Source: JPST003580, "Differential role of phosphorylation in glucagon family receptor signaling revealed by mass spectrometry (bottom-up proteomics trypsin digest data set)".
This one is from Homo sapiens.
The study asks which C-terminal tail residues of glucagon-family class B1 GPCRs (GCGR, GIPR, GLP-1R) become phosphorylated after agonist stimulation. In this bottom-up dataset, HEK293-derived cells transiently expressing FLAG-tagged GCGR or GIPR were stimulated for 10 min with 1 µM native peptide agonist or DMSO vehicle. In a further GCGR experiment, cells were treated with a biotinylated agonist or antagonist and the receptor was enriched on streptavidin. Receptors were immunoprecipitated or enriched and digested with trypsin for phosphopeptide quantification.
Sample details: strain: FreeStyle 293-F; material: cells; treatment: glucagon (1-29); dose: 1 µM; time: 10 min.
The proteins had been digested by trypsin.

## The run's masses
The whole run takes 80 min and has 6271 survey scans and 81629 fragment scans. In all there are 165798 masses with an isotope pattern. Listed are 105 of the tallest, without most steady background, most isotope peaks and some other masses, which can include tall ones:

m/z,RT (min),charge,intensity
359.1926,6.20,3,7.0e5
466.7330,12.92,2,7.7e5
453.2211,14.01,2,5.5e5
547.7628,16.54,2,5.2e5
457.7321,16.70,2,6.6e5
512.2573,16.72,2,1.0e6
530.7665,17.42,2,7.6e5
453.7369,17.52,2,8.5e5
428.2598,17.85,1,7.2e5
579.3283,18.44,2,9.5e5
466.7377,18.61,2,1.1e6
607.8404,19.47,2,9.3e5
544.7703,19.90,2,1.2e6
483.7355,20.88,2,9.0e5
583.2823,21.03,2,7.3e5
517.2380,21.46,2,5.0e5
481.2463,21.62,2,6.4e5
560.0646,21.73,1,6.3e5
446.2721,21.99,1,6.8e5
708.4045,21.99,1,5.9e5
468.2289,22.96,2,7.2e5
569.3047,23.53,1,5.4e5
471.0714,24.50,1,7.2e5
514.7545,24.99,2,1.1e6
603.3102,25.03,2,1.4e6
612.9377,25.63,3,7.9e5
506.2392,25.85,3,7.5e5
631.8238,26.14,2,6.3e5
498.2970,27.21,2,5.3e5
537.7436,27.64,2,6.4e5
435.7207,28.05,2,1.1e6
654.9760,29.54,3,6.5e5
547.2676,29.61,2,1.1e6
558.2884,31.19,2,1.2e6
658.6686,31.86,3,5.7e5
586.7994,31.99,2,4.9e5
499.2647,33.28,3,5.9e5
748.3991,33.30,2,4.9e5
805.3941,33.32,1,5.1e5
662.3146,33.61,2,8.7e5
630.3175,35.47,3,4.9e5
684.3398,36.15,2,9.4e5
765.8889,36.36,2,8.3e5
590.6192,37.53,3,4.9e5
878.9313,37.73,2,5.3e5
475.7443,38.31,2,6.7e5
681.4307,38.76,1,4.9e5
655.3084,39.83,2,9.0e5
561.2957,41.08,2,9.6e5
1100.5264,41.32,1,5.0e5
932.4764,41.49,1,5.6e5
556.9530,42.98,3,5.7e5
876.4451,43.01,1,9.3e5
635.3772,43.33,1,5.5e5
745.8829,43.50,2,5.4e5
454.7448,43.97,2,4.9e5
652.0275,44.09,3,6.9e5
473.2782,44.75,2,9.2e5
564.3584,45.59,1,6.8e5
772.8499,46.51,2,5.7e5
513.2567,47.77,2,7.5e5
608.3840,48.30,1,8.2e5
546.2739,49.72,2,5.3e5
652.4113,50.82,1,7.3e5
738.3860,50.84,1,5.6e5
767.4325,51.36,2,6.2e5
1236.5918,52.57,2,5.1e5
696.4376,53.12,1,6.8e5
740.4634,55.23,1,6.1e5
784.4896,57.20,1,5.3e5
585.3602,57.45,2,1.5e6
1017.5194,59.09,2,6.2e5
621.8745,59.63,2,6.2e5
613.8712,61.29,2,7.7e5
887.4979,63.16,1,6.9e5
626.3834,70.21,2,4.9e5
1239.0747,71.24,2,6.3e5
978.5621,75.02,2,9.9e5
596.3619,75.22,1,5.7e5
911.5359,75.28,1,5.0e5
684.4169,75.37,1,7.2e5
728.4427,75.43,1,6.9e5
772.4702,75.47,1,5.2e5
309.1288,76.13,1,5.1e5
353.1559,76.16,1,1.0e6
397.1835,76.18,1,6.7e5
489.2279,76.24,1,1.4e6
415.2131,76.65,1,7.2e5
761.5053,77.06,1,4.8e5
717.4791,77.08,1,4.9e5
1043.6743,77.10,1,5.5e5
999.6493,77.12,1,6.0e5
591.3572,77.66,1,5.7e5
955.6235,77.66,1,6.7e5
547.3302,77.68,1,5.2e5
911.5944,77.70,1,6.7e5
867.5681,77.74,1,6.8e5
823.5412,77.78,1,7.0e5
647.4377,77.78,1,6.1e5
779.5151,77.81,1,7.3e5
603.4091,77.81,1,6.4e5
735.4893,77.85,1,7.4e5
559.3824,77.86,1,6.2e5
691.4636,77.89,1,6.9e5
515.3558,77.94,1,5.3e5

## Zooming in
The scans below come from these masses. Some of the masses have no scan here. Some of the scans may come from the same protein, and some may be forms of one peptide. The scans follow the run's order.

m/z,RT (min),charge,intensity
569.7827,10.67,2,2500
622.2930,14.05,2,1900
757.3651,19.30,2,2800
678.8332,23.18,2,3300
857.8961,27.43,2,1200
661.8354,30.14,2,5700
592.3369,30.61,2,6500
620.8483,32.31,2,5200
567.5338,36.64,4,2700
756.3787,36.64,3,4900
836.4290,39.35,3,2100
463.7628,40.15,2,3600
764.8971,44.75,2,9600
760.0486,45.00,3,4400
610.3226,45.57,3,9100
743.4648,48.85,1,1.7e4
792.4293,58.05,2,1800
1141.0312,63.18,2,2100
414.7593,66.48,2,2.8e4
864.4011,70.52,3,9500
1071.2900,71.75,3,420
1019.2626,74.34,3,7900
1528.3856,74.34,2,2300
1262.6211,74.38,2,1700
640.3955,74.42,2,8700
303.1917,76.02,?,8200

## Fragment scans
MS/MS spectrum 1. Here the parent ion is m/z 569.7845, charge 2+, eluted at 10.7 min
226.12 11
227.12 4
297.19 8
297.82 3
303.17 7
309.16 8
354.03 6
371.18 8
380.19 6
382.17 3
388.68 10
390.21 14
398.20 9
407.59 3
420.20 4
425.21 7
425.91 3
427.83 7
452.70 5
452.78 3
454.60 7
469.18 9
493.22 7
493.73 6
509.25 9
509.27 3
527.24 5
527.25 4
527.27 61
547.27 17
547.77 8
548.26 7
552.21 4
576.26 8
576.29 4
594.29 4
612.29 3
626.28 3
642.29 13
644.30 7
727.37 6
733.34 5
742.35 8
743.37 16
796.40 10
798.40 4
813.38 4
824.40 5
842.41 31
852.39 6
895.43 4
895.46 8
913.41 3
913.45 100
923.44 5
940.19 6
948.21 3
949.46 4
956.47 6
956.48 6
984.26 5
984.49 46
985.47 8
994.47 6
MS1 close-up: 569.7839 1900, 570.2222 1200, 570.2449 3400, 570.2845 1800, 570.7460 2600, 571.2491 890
Match: (+57.02)-PAATVDHSQR
How sure: favoured
Competing matches: none found
Source protein: CCR4-NOT transcription complex subunit 7 (CNOT7, Q9UIV1), if the peptide is right
Fragment assignments: 226.12 is b2, 303.17 is y2, 371.18 is y6++, 380.19 is b4-H2O, 390.21 is y3, 398.20 is b4, 509.25 is y4-H2O, 527.27 is y4, 594.29 is b6-H2O, 612.29 is b6, 642.29 is y5, 824.40 is y7-H2O, 842.41 is y7, 895.43 is y8-H2O, 913.45 is y8, 984.49 is y9

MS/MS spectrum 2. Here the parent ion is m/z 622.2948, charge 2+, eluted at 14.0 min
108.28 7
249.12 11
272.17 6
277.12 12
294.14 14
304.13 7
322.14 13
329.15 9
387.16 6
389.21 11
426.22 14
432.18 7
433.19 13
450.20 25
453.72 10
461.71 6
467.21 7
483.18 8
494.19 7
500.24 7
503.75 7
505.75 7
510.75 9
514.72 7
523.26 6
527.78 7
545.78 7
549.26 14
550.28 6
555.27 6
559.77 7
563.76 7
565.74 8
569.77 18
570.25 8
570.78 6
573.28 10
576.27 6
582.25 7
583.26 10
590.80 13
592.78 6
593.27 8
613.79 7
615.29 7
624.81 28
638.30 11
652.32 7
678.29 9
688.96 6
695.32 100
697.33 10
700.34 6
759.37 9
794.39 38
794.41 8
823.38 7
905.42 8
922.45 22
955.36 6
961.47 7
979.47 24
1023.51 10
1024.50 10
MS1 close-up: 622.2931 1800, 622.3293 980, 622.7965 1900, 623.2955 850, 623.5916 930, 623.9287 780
Match: (+57.02)-YTQVGPDHNR
How sure: probable
Competing matches: none found
Source protein: ATP-dependent RNA helicase A (DHX9, Q08211)
Fragment assignments: 294.14 is a2, 304.13 is b2-H2O, 322.14 is b2, 426.22 is y3, 450.20 is b3, 638.30 is y5, 678.29 is y6-NH3, 695.32 is y6, 794.39 is y7, 905.42 is y8-NH3, 922.45 is y8, 1023.51 is y9

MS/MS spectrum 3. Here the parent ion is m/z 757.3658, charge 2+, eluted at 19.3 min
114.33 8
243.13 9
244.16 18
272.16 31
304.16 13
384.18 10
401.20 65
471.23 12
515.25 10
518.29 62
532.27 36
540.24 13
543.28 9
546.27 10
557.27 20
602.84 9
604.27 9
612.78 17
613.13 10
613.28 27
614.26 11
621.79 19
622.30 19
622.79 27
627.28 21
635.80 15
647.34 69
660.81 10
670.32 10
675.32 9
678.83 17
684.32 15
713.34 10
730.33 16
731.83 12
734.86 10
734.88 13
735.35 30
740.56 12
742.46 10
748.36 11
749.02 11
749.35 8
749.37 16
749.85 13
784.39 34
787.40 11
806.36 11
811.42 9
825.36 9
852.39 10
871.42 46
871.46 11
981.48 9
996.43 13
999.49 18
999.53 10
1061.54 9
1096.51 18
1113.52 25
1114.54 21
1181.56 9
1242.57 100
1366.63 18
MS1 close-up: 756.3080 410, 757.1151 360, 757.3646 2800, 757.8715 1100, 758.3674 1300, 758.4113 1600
Match: (+57.02)-TLENQSHETLER
How sure: favoured
Competing matches: none found
Source protein: Nestin (NES, P48681), if the peptide is right
Fragment assignments: 243.13 is int. LE, 244.16 is a2, 272.16 is b2, 304.16 is y2, 384.18 is y6-NH3++, 401.20 is b3, 515.25 is b4, 518.29 is y4, 540.24 is b9-H2O++, 557.27 is y9++, 612.78 is y10-H2O++, 613.28 is y10-NH3++, 621.79 is y10++, 647.34 is y5, 670.32 is b11++, 730.33 is b6, 748.36 is prec-H2O++, 784.39 is y6, 871.42 is y7, 981.48 is y8-H2O, 996.43 is b8, 999.49 is y8, 1096.51 is y9-NH3, 1113.52 is y9, 1242.57 is y10

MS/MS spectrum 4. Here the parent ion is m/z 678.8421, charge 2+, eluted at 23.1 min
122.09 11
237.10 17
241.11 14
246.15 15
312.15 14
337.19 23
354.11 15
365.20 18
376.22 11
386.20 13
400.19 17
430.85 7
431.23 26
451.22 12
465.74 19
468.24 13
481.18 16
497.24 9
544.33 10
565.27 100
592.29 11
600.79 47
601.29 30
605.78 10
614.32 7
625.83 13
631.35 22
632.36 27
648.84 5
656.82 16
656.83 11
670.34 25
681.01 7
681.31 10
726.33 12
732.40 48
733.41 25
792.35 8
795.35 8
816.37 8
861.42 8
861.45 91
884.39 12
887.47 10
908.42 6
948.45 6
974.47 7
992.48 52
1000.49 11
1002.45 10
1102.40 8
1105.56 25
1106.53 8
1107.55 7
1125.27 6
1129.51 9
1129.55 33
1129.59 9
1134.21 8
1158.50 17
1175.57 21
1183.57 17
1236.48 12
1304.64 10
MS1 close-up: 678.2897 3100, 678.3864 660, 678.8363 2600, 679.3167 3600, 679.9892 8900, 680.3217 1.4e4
Match: (+57.02)-VAHMETSLGQAR
How sure: probable
Competing matches: none found
Source protein: Nestin (NES, P48681)
Fragment assignments: 246.15 is y2, 337.19 is a3, 365.20 is b3, 386.20 is int. SLGQ, 431.23 is y4, 565.27 is y10++, 592.29 is y11-NH3++, 600.79 is y11++, 614.32 is y6-NH3, 631.35 is y6, 670.34 is prec-NH3++, 726.33 is b6, 732.40 is y7, 795.35 is b7-H2O, 861.45 is y8, 908.42 is b8-H2O, 974.47 is y9-H2O, 992.48 is y9, 1129.55 is y10, 1183.57 is y11-NH3

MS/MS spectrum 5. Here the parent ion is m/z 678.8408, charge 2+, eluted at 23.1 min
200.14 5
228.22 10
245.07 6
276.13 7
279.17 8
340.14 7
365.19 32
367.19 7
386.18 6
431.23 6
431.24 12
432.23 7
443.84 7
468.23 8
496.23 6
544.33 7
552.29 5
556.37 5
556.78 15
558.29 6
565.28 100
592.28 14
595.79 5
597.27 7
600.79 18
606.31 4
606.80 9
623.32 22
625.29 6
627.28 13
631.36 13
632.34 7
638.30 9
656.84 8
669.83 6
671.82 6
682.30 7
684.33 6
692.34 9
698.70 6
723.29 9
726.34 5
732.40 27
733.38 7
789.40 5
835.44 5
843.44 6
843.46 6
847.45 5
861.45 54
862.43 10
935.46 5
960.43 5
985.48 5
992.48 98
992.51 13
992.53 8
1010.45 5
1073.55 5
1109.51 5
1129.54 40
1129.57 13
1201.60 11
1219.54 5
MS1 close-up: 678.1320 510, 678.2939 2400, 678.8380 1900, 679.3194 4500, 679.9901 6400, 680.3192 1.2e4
The same precursor as scan 4 and at about the same time. Recurring here: scan 4's y4, y6, y7, y8, y9, y10, y10++ and y11++.
Match: (+57.02)-VAHMETSLGQAR
How sure: probable
Competing matches: none found
Source protein: Nestin (NES, P48681)
Fragment assignments: 200.14 is a2, 365.19 is b3, 431.23 is y8++, 431.24 is y4, 496.23 is b4, 544.33 is y5, 565.28 is y10++, 592.28 is y11-NH3++, 600.79 is y11++, 625.29 is b5, 631.36 is y6, 669.83 is prec-H2O++, 732.40 is y7, 843.44 is y8-H2O, 861.45 is y8, 992.48 is y9, 1129.54 is y10

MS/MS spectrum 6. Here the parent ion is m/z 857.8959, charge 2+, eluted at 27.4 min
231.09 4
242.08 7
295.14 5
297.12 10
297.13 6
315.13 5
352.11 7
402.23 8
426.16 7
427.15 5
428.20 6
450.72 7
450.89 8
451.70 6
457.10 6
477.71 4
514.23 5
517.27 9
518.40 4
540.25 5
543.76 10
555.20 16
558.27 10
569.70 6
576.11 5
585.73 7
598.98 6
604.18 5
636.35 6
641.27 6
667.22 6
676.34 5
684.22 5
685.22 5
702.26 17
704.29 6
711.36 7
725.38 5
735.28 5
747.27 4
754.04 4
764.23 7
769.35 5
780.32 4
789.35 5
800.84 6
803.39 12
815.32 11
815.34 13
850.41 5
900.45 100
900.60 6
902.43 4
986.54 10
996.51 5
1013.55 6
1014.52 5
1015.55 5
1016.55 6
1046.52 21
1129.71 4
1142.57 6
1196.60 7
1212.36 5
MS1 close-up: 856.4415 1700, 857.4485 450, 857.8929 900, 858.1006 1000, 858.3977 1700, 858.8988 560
Match: EEEGQELPQSADVQR
How sure: favoured
Competing matches: none found
Source protein: Nestin (NES, P48681), if the peptide is right
Fragment assignments: 231.09 is a2, 297.12 is int. EGQ-H2O, 315.13 is int. EGQ, 427.15 is b4-H2O, 450.72 is y8++, 517.27 is y4, 555.20 is b5-H2O, 685.22 is b6-NH3, 702.26 is b6, 803.39 is y7, 815.34 is b7, 900.45 is y8, 996.51 is y9-NH3, 1013.55 is y9, 1142.57 is y10

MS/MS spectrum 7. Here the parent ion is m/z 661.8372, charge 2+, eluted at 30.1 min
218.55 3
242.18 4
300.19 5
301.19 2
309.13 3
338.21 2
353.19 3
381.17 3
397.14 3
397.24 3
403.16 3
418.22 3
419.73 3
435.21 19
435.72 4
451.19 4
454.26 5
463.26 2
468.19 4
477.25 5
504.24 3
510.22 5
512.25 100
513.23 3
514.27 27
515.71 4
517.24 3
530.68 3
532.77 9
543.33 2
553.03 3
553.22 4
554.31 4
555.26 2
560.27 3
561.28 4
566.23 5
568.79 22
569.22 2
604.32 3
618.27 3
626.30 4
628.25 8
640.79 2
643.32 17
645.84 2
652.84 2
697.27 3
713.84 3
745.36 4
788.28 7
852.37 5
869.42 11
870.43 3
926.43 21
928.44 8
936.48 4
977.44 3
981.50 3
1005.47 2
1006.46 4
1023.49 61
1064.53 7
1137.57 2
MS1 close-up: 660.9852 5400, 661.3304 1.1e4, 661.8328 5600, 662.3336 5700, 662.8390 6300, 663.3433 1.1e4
Match: SVLPGPEEPGGQR
How sure: secure
Competing matches: none found
Source protein: Nestin (NES, P48681)
Fragment assignments: 300.19 is b3, 397.24 is b4, 435.21 is y8++, 454.26 is b5, 510.22 is int. PGPEE, 512.25 is y10++, 514.27 is y5, 560.27 is y11-NH3++, 568.79 is y11++, 643.32 is y6, 652.84 is prec-H2O++, 852.37 is y8-NH3, 869.42 is y8, 926.43 is y9, 1005.47 is y10-H2O, 1006.46 is y10-NH3, 1023.49 is y10

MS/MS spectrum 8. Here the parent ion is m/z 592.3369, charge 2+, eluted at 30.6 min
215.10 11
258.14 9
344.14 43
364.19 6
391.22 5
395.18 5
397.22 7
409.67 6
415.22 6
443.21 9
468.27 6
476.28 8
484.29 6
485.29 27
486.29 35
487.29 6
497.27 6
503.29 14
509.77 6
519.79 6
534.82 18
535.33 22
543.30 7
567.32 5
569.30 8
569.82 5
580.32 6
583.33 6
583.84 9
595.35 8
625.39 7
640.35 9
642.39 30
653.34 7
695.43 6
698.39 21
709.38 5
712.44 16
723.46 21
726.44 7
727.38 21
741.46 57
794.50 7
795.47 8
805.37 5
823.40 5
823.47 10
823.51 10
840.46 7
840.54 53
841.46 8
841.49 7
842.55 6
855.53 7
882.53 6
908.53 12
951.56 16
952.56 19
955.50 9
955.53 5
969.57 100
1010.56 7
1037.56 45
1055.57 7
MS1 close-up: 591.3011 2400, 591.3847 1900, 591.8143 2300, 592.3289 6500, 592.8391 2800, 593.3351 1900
Match: DVEVVRPLEK
How sure: secure
Competing matches: none found
Source protein: Nestin (NES, P48681)
Fragment assignments: 215.10 is b2, 258.14 is y2-H2O, 344.14 is b3, 443.21 is b4, 468.27 is y4-H2O, 476.28 is y8-H2O++, 484.29 is int. EVVR, 485.29 is y8++, 486.29 is y4, 534.82 is y9++, 535.33 is y9++ isotope, 583.33 is prec-H2O++, 642.39 is y5, 698.39 is b6, 723.46 is y6-H2O, 741.46 is y6, 823.51 is y7-NH3, 840.54 is y7, 908.53 is b8, 951.56 is y8-H2O, 952.56 is y8-NH3, 969.57 is y8, 1037.56 is b9

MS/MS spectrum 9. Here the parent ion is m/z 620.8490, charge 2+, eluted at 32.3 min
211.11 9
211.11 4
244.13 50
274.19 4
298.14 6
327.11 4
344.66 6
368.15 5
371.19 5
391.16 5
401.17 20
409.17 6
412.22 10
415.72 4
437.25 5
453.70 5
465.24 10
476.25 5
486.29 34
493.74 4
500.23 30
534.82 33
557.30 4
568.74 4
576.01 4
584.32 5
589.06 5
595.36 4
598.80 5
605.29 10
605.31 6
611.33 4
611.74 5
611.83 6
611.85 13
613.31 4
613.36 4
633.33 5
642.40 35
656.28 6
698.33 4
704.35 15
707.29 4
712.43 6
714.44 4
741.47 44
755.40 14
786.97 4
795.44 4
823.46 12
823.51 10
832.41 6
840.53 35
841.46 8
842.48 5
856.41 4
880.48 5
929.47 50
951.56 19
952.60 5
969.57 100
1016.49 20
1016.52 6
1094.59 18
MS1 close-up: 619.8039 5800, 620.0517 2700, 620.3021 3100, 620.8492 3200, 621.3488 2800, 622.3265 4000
Compared with scan 8, the neutral mass is about 57.02 Da heavier. The peaks in common include scan 8's y4, y5, y6, y7, y8 and y9++. Moved by the same mass: scan 8's b3 to 401.17, b4 to 500.23, b6 to 755.40, b9 to 1094.59.
Match: (+57.02)-DVEVVRPLEK
How sure: probable
Competing matches: none found
Source protein: Nestin (NES, P48681)
Fragment assignments: 244.13 is a2, 401.17 is b3, 486.29 is y4, 500.23 is b4, 534.82 is y9++, 611.85 is prec-H2O++, 642.40 is y5, 741.47 is y6, 755.40 is b6, 823.51 is y7-NH3, 840.53 is y7, 951.56 is y8-H2O, 969.57 is y8, 1094.59 is b9

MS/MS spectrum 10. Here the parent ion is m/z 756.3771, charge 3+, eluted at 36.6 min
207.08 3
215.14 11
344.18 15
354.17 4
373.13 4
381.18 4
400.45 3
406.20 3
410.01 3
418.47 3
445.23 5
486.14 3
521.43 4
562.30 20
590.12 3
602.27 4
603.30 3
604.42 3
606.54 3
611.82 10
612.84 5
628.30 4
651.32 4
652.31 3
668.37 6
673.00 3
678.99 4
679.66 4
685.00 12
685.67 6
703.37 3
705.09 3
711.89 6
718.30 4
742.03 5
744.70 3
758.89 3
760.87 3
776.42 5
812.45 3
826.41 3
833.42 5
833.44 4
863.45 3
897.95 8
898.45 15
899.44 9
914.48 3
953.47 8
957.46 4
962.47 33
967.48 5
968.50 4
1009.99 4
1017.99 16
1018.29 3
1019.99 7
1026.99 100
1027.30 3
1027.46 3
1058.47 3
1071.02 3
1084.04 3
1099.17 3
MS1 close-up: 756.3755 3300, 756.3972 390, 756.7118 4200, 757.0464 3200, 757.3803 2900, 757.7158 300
Match: TLEEEDQSIVRPLETENHK
How sure: secure
Competing matches: none found
Source protein: Nestin (NES, P48681)
Fragment assignments: 215.14 is b2, 344.18 is b3, 562.30 is y9++, 602.27 is b5, 628.30 is y5, 668.37 is y11++, 685.00 is y17+++, 703.37 is y12-NH3++, 711.89 is y12++, 833.44 is y14++, 897.95 is y15++, 898.45 is y15++ isotope, 953.47 is y16-H2O++, 962.47 is y16++, 967.48 is y8, 1017.99 is y17-H2O++, 1026.99 is y17++, 1027.46 is b9-H2O

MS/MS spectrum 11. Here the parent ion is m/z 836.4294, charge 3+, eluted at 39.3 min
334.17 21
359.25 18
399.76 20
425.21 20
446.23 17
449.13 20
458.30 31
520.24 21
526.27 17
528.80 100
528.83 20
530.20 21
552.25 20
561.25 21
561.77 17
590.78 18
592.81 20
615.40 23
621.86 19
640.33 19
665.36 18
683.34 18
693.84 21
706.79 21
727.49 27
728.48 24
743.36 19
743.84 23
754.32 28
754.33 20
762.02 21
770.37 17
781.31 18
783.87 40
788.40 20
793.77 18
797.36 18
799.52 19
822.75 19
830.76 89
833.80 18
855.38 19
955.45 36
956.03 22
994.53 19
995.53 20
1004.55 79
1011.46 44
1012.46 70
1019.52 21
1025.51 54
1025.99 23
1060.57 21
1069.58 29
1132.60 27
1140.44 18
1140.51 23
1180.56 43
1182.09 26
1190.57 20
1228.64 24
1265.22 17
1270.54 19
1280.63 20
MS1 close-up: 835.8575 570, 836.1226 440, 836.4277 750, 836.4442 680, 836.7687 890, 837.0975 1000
Match: ENQEPLRSPEVGDEEALRPLTK
How sure: probable
Competing matches: none found
Source protein: Nestin (NES, P48681)
Fragment assignments: 399.76 is y7++, 425.21 is b7-H2O++, 458.30 is y4, 526.27 is b9++, 528.80 is y9++, 590.78 is b10++, 640.33 is b11++, 727.49 is y6, 830.76 is prec-NH3+++, 855.38 is b15++, 995.53 is y18-NH3++, 1025.51 is b18++, 1132.60 is y20++, 1180.56 is b10, 1228.64 is y11

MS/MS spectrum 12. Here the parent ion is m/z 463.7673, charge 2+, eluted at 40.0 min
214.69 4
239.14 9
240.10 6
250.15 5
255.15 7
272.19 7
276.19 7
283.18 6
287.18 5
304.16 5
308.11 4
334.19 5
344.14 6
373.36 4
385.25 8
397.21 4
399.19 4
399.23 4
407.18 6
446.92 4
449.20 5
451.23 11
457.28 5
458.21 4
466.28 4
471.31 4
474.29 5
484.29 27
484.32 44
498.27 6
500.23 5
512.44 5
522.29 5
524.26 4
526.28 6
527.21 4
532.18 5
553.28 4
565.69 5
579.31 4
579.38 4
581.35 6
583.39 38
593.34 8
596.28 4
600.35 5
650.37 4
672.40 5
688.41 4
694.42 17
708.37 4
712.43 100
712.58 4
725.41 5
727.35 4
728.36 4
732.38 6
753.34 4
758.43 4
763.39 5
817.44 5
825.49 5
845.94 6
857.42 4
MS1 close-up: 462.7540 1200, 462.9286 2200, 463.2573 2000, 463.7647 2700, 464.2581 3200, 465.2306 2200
Compared with scan 8, the neutral mass is about 257.14 Da lighter. Shared peaks include that scan's b3. Moved by the same mass: that scan's y6 to 484.32 (y4 here), y7 to 583.39 (y5 here), y8 to 712.43 (y6 here).
Match: DVEVVRPL
How sure: secure
Competing matches: none found
Source protein: Nestin (NES, P48681)
Fragment assignments: 344.14 is b3, 484.29 is int. EVVR, 484.32 is y4, 583.39 is y5, 694.42 is y6-H2O, 712.43 is y6

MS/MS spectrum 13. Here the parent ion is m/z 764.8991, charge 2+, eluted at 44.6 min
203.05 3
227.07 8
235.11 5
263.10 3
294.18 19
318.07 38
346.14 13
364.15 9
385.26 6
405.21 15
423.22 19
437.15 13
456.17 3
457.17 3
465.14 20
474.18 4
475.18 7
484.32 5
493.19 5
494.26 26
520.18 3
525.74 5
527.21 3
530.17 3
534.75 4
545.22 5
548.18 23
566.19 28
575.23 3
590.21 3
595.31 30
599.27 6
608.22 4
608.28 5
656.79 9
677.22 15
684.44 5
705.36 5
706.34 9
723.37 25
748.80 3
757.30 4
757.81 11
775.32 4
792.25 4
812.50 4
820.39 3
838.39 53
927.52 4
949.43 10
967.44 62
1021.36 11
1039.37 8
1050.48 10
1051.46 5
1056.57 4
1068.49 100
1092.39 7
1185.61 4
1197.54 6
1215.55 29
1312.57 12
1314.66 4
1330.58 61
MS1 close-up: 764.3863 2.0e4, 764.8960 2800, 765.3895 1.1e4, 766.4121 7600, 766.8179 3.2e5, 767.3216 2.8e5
Match: TLEEEDQSIVRPL
How sure: probable
Competing matches: none found
Source protein: Nestin (NES, P48681)
Fragment assignments: 385.26 is y3, 484.32 is y4, 684.44 is y6, 705.36 is y12-H2O++, 812.50 is y7, 927.52 is y8, 1056.57 is y9, 1185.61 is y10, 1314.66 is y11

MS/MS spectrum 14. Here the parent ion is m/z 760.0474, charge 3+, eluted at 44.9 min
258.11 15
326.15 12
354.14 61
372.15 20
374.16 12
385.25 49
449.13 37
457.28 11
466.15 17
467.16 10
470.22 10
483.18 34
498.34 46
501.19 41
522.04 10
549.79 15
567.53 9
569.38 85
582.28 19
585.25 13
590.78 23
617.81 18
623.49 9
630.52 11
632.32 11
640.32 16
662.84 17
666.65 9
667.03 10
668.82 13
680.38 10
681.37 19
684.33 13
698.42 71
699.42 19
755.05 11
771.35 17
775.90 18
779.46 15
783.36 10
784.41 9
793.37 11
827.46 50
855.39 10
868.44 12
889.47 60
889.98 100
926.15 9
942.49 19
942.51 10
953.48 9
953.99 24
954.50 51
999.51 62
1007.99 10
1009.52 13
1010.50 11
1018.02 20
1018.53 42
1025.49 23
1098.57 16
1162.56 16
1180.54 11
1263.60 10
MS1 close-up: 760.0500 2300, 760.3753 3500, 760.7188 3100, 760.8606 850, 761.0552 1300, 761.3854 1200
Against scan 11, this peptide measures about 229.15 Da lighter. Recurring here: scan 11's b10++, b11++, b15++ and b18++. Shifted by that mass, divided by the ion's charge: scan 11's y6 to 498.34 (y4 here), y11 to 999.51 (y9 here), y20++ to 1018.02 (y18++ here).
Match: ENQEPLRSPEVGDEEALRPL
How sure: secure
Competing matches: none found
Source protein: Nestin (NES, P48681)
Fragment assignments: 258.11 is int. QE, 354.14 is b3-H2O, 372.15 is b3, 385.25 is y3, 483.18 is b4-H2O, 498.34 is y4, 501.19 is b4, 549.79 is y10++, 569.38 is y5, 582.28 is b10-NH3++, 590.78 is b10++, 640.32 is b11++, 662.84 is y12++, 668.82 is b12++, 698.42 is y6, 775.90 is y14-NH3++, 784.41 is y14++, 827.46 is y7, 855.39 is b15++, 889.47 is y16++, 889.98 is y16++ isotope, 942.49 is y8, 953.99 is y17++, 954.50 is y17++ isotope, 999.51 is y9, 1009.52 is y18-NH3++, 1018.02 is y18++, 1018.53 is y18++ isotope, 1025.49 is b18++, 1098.57 is y10, 1162.56 is b10-H2O

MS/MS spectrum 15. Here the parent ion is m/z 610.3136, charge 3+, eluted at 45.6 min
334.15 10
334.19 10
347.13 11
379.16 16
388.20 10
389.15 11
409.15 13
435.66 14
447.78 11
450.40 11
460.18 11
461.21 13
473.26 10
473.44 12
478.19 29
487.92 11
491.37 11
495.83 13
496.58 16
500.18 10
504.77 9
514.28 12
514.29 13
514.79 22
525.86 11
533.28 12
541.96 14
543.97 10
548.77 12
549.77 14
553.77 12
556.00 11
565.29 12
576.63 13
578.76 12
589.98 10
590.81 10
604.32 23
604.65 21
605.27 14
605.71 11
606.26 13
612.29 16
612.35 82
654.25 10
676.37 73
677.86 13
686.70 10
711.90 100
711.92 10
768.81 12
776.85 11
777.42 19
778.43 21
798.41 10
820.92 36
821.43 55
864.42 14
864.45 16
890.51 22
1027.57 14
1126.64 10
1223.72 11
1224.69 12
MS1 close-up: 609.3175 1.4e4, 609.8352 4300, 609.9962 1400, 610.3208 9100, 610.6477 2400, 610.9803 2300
Match: TSW(+31.99)AGAPVHLGQGQFLK
How sure: probable
Competing matches: none found
Source protein: Nestin (NES, P48681)
Fragment assignments: 334.19 is int. PVH, 379.16 is a3, 389.15 is b3-H2O, 460.18 is b4-H2O, 461.21 is b9-H2O++, 478.19 is b4, 514.29 is y9++, 576.63 is y16+++, 604.32 is prec-H2O+++, 604.65 is prec-NH3+++, 606.26 is b6, 612.35 is y11++, 676.37 is y13++, 711.90 is y14++, 777.42 is y7, 820.92 is y15++, 821.43 is y15++ isotope, 864.45 is y16++, 890.51 is y8, 1027.57 is y9, 1126.64 is y10

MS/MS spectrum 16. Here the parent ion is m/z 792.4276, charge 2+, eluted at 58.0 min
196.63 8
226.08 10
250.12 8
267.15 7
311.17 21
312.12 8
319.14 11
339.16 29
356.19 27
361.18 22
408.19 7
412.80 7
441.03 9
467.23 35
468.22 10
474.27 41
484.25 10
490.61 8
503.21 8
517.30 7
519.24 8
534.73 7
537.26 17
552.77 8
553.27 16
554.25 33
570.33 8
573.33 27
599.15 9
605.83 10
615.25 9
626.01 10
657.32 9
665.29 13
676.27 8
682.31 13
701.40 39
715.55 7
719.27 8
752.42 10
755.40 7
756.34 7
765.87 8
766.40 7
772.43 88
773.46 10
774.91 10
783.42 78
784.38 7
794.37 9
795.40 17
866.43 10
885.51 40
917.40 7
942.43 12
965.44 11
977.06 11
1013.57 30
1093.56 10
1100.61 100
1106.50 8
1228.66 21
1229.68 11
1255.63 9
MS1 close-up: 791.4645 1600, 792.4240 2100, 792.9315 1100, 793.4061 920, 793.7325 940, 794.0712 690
Match: no reliable match

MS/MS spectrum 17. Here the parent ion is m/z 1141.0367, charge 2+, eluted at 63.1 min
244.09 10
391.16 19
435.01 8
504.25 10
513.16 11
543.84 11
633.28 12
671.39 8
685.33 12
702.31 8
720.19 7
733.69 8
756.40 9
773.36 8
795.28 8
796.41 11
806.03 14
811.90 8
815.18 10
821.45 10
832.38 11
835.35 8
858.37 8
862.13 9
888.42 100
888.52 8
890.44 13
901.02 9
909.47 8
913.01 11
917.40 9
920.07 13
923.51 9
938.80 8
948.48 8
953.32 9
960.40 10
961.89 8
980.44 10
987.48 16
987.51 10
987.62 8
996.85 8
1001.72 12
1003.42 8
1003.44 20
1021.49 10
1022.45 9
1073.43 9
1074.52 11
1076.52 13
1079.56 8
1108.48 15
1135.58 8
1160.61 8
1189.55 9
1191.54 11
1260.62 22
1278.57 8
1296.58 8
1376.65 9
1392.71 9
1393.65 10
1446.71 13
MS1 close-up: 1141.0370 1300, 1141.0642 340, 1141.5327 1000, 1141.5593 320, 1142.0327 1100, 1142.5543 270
Match: (+57.02)-GEFLESDSVSVSVPWDDSLR
How sure: favoured
Competing matches: none found
Source protein: Nestin (NES, P48681), if the peptide is right
Fragment assignments: 244.09 is b2, 391.16 is b3, 504.25 is b4, 633.28 is b5, 702.31 is b6-H2O, 773.36 is y6-H2O, 835.35 is b7, 888.42 is y7, 987.48 is y8, 1003.44 is b9-H2O, 1074.52 is y9, 1108.48 is b10, 1189.55 is b11-H2O, 1260.62 is y11, 1393.65 is b13, 1446.71 is y13

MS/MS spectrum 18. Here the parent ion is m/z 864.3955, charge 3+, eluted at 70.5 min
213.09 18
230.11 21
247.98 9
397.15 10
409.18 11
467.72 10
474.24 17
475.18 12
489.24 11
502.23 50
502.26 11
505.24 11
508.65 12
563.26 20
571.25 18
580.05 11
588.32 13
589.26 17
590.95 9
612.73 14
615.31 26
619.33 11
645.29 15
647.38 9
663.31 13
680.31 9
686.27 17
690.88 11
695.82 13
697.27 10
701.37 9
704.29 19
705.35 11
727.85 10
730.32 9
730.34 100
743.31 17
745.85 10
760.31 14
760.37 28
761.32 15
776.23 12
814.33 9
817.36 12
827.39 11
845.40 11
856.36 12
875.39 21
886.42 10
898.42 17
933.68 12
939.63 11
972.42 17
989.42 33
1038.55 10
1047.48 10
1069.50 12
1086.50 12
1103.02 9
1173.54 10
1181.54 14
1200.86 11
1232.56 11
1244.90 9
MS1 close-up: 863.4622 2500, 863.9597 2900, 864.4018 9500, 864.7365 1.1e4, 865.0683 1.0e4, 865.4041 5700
Match: none found

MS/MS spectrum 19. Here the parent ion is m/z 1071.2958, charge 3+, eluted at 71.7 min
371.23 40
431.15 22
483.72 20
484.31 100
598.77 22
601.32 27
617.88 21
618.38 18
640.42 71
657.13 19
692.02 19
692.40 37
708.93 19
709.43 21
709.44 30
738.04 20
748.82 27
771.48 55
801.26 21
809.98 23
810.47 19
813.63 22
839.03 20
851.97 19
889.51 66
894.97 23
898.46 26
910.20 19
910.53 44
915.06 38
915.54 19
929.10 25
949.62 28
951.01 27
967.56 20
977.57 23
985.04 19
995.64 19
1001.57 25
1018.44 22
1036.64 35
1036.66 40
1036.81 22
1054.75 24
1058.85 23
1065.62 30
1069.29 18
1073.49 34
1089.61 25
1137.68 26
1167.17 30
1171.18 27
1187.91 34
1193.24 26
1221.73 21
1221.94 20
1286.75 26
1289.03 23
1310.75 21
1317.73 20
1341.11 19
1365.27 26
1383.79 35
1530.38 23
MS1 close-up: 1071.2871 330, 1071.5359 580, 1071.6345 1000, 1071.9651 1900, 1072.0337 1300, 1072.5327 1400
Match: RLGSLLPVLSPTSLPSPLPATLETPVPAFLK
How sure: probable
Competing matches: none found
Source protein: Nestin (NES, P48681)
Fragment assignments: 371.23 is int. LGSL, 617.88 is b12++, 640.42 is b6, 692.40 is y13++, 708.93 is b14-H2O++, 709.43 is b14-NH3++, 709.44 is b14-H2O++ isotope, 771.48 is y7, 809.98 is b16++, 889.51 is y17++, 915.06 is b18++, 949.62 is b9, 1001.57 is y9, 1036.66 is b10, 1065.62 is prec-NH3+++, 1286.75 is y12, 1310.75 is b26-NH3++, 1383.79 is y13

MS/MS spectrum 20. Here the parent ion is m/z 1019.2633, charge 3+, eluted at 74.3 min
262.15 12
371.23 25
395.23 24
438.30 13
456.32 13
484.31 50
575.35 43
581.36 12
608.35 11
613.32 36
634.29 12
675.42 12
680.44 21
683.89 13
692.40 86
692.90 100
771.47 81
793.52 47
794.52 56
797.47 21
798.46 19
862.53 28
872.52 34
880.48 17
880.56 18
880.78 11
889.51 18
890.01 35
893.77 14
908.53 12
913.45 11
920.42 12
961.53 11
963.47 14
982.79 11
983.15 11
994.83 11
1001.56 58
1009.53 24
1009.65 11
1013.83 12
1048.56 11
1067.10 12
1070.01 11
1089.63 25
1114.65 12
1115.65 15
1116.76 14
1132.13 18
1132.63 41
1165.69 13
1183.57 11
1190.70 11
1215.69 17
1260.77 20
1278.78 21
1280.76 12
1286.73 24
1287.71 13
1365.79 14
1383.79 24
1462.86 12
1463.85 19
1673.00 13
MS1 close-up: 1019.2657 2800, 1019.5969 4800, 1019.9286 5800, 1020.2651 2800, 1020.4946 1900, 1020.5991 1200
Against scan 19, the neutral mass is about 156.10 Da lighter. Shared peaks include scan 19's y7, y9, y12, y13, y13++ and y17++. Shifted by that mass: scan 19's b6 to 484.31 (b5 here), b9 to 793.52 (b8 here), b10 to 880.56 (b9 here).
Match: LGSLLPVLSPTSLPSPLPATLETPVPAFLK
How sure: secure
Competing matches: none found
Source protein: Nestin (NES, P48681)
Fragment assignments: 371.23 is b4, 395.23 is int. LPSP, 456.32 is a5, 484.31 is b5, 575.35 is y5, 581.36 is b6, 608.35 is y11++, 613.32 is int. PATLET, 680.44 is b7, 683.89 is y13-NH3++, 692.40 is y13++, 692.90 is y13++ isotope, 771.47 is y7, 793.52 is b8, 797.47 is y15++, 862.53 is b9-H2O, 872.52 is y8, 880.56 is b9, 889.51 is y17++, 890.01 is y17++ isotope, 1001.56 is y9, 1114.65 is y10, 1115.65 is y10 isotope, 1132.13 is y22++, 1132.63 is y22++ isotope, 1165.69 is b12, 1215.69 is y11, 1260.77 is b13-H2O, 1278.78 is b13, 1286.73 is y12, 1365.79 is y13-H2O, 1383.79 is y13, 1462.86 is b15, 1463.85 is b15 isotope, 1673.00 is b17

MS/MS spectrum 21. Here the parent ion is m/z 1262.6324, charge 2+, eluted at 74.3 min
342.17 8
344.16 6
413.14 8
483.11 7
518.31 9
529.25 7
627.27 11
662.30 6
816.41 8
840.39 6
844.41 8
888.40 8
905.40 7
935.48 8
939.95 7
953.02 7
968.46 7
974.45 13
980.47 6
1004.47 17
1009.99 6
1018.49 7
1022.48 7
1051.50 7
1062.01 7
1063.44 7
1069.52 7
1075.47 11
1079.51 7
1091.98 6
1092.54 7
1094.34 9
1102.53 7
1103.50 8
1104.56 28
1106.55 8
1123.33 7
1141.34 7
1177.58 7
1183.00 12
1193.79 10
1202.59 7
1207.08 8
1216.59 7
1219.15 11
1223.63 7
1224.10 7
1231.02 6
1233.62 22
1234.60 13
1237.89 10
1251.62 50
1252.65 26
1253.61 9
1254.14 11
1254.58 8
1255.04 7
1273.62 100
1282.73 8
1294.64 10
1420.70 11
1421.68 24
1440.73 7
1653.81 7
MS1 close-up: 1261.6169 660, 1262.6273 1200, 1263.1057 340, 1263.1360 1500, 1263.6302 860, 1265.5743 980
Match: SLEGNLETFLFPGTENQELVSSL
How sure: uncertain
Competing matches: none found
Source protein: Nestin (NES, P48681), if the peptide is right
Fragment assignments: 518.31 is y5, 627.27 is int. PGTENQ, 816.41 is a8, 844.41 is b8, 974.45 is b9-NH3, 1018.49 is y9, 1102.53 is y10-NH3, 1104.56 is b10, 1223.63 is a11, 1233.62 is b11-H2O, 1234.60 is b11-NH3, 1251.62 is b11, 1253.61 is prec-H2O++, 1273.62 is y12, 1420.70 is y13

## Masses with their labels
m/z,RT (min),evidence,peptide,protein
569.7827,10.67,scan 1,(+57.02)-PAATVDHSQR (uncertain),"CNOT7, if the peptide is right"
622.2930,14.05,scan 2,(+57.02)-YTQVGPDHNR,DHX9
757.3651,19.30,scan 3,(+57.02)-TLENQSHETLER (uncertain),"NES, if the peptide is right"
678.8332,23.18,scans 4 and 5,(+57.02)-VAHMETSLGQAR,NES
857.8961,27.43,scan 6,EEEGQELPQSADVQR (uncertain),"NES, if the peptide is right"
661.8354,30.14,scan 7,SVLPGPEEPGGQR,NES
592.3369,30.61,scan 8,DVEVVRPLEK,NES
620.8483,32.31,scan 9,(+57.02)-DVEVVRPLEK,NES
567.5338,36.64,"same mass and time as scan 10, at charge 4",TLEEEDQSIVRPLETENHK,NES
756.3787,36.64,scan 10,TLEEEDQSIVRPLETENHK,NES
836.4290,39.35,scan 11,ENQEPLRSPEVGDEEALRPLTK,NES
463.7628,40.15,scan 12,DVEVVRPL,NES
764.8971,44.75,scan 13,TLEEEDQSIVRPL,NES
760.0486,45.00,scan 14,ENQEPLRSPEVGDEEALRPL,NES
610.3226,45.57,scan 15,TSW(+31.99)AGAPVHLGQGQFLK,NES
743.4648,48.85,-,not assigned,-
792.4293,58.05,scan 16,not assigned,-
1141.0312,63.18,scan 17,(+57.02)-GEFLESDSVSVSVPWDDSLR (uncertain),"NES, if the peptide is right"
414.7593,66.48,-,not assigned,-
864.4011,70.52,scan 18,not assigned,-
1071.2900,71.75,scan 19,RLGSLLPVLSPTSLPSPLPATLETPVPAFLK,NES
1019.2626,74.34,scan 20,LGSLLPVLSPTSLPSPLPATLETPVPAFLK,NES
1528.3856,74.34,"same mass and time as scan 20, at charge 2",LGSLLPVLSPTSLPSPLPATLETPVPAFLK,NES
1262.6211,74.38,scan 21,SLEGNLETFLFPGTENQELVSSL (uncertain),"NES, if the peptide is right"
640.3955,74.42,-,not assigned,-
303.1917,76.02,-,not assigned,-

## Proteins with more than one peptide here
- Scans 4, 5, 7, 8, 9, 10, 11, 12, 13, 14, 15, 19 and 20: 11 peptides of Nestin (NES, P48681). These scans cover residues 197-208, 343-373, 439-451, 599-608, 673-694, 724-742 and 1589-1605 of its 1621 residues. Scans 3, 6, 17 and 21 may belong here too.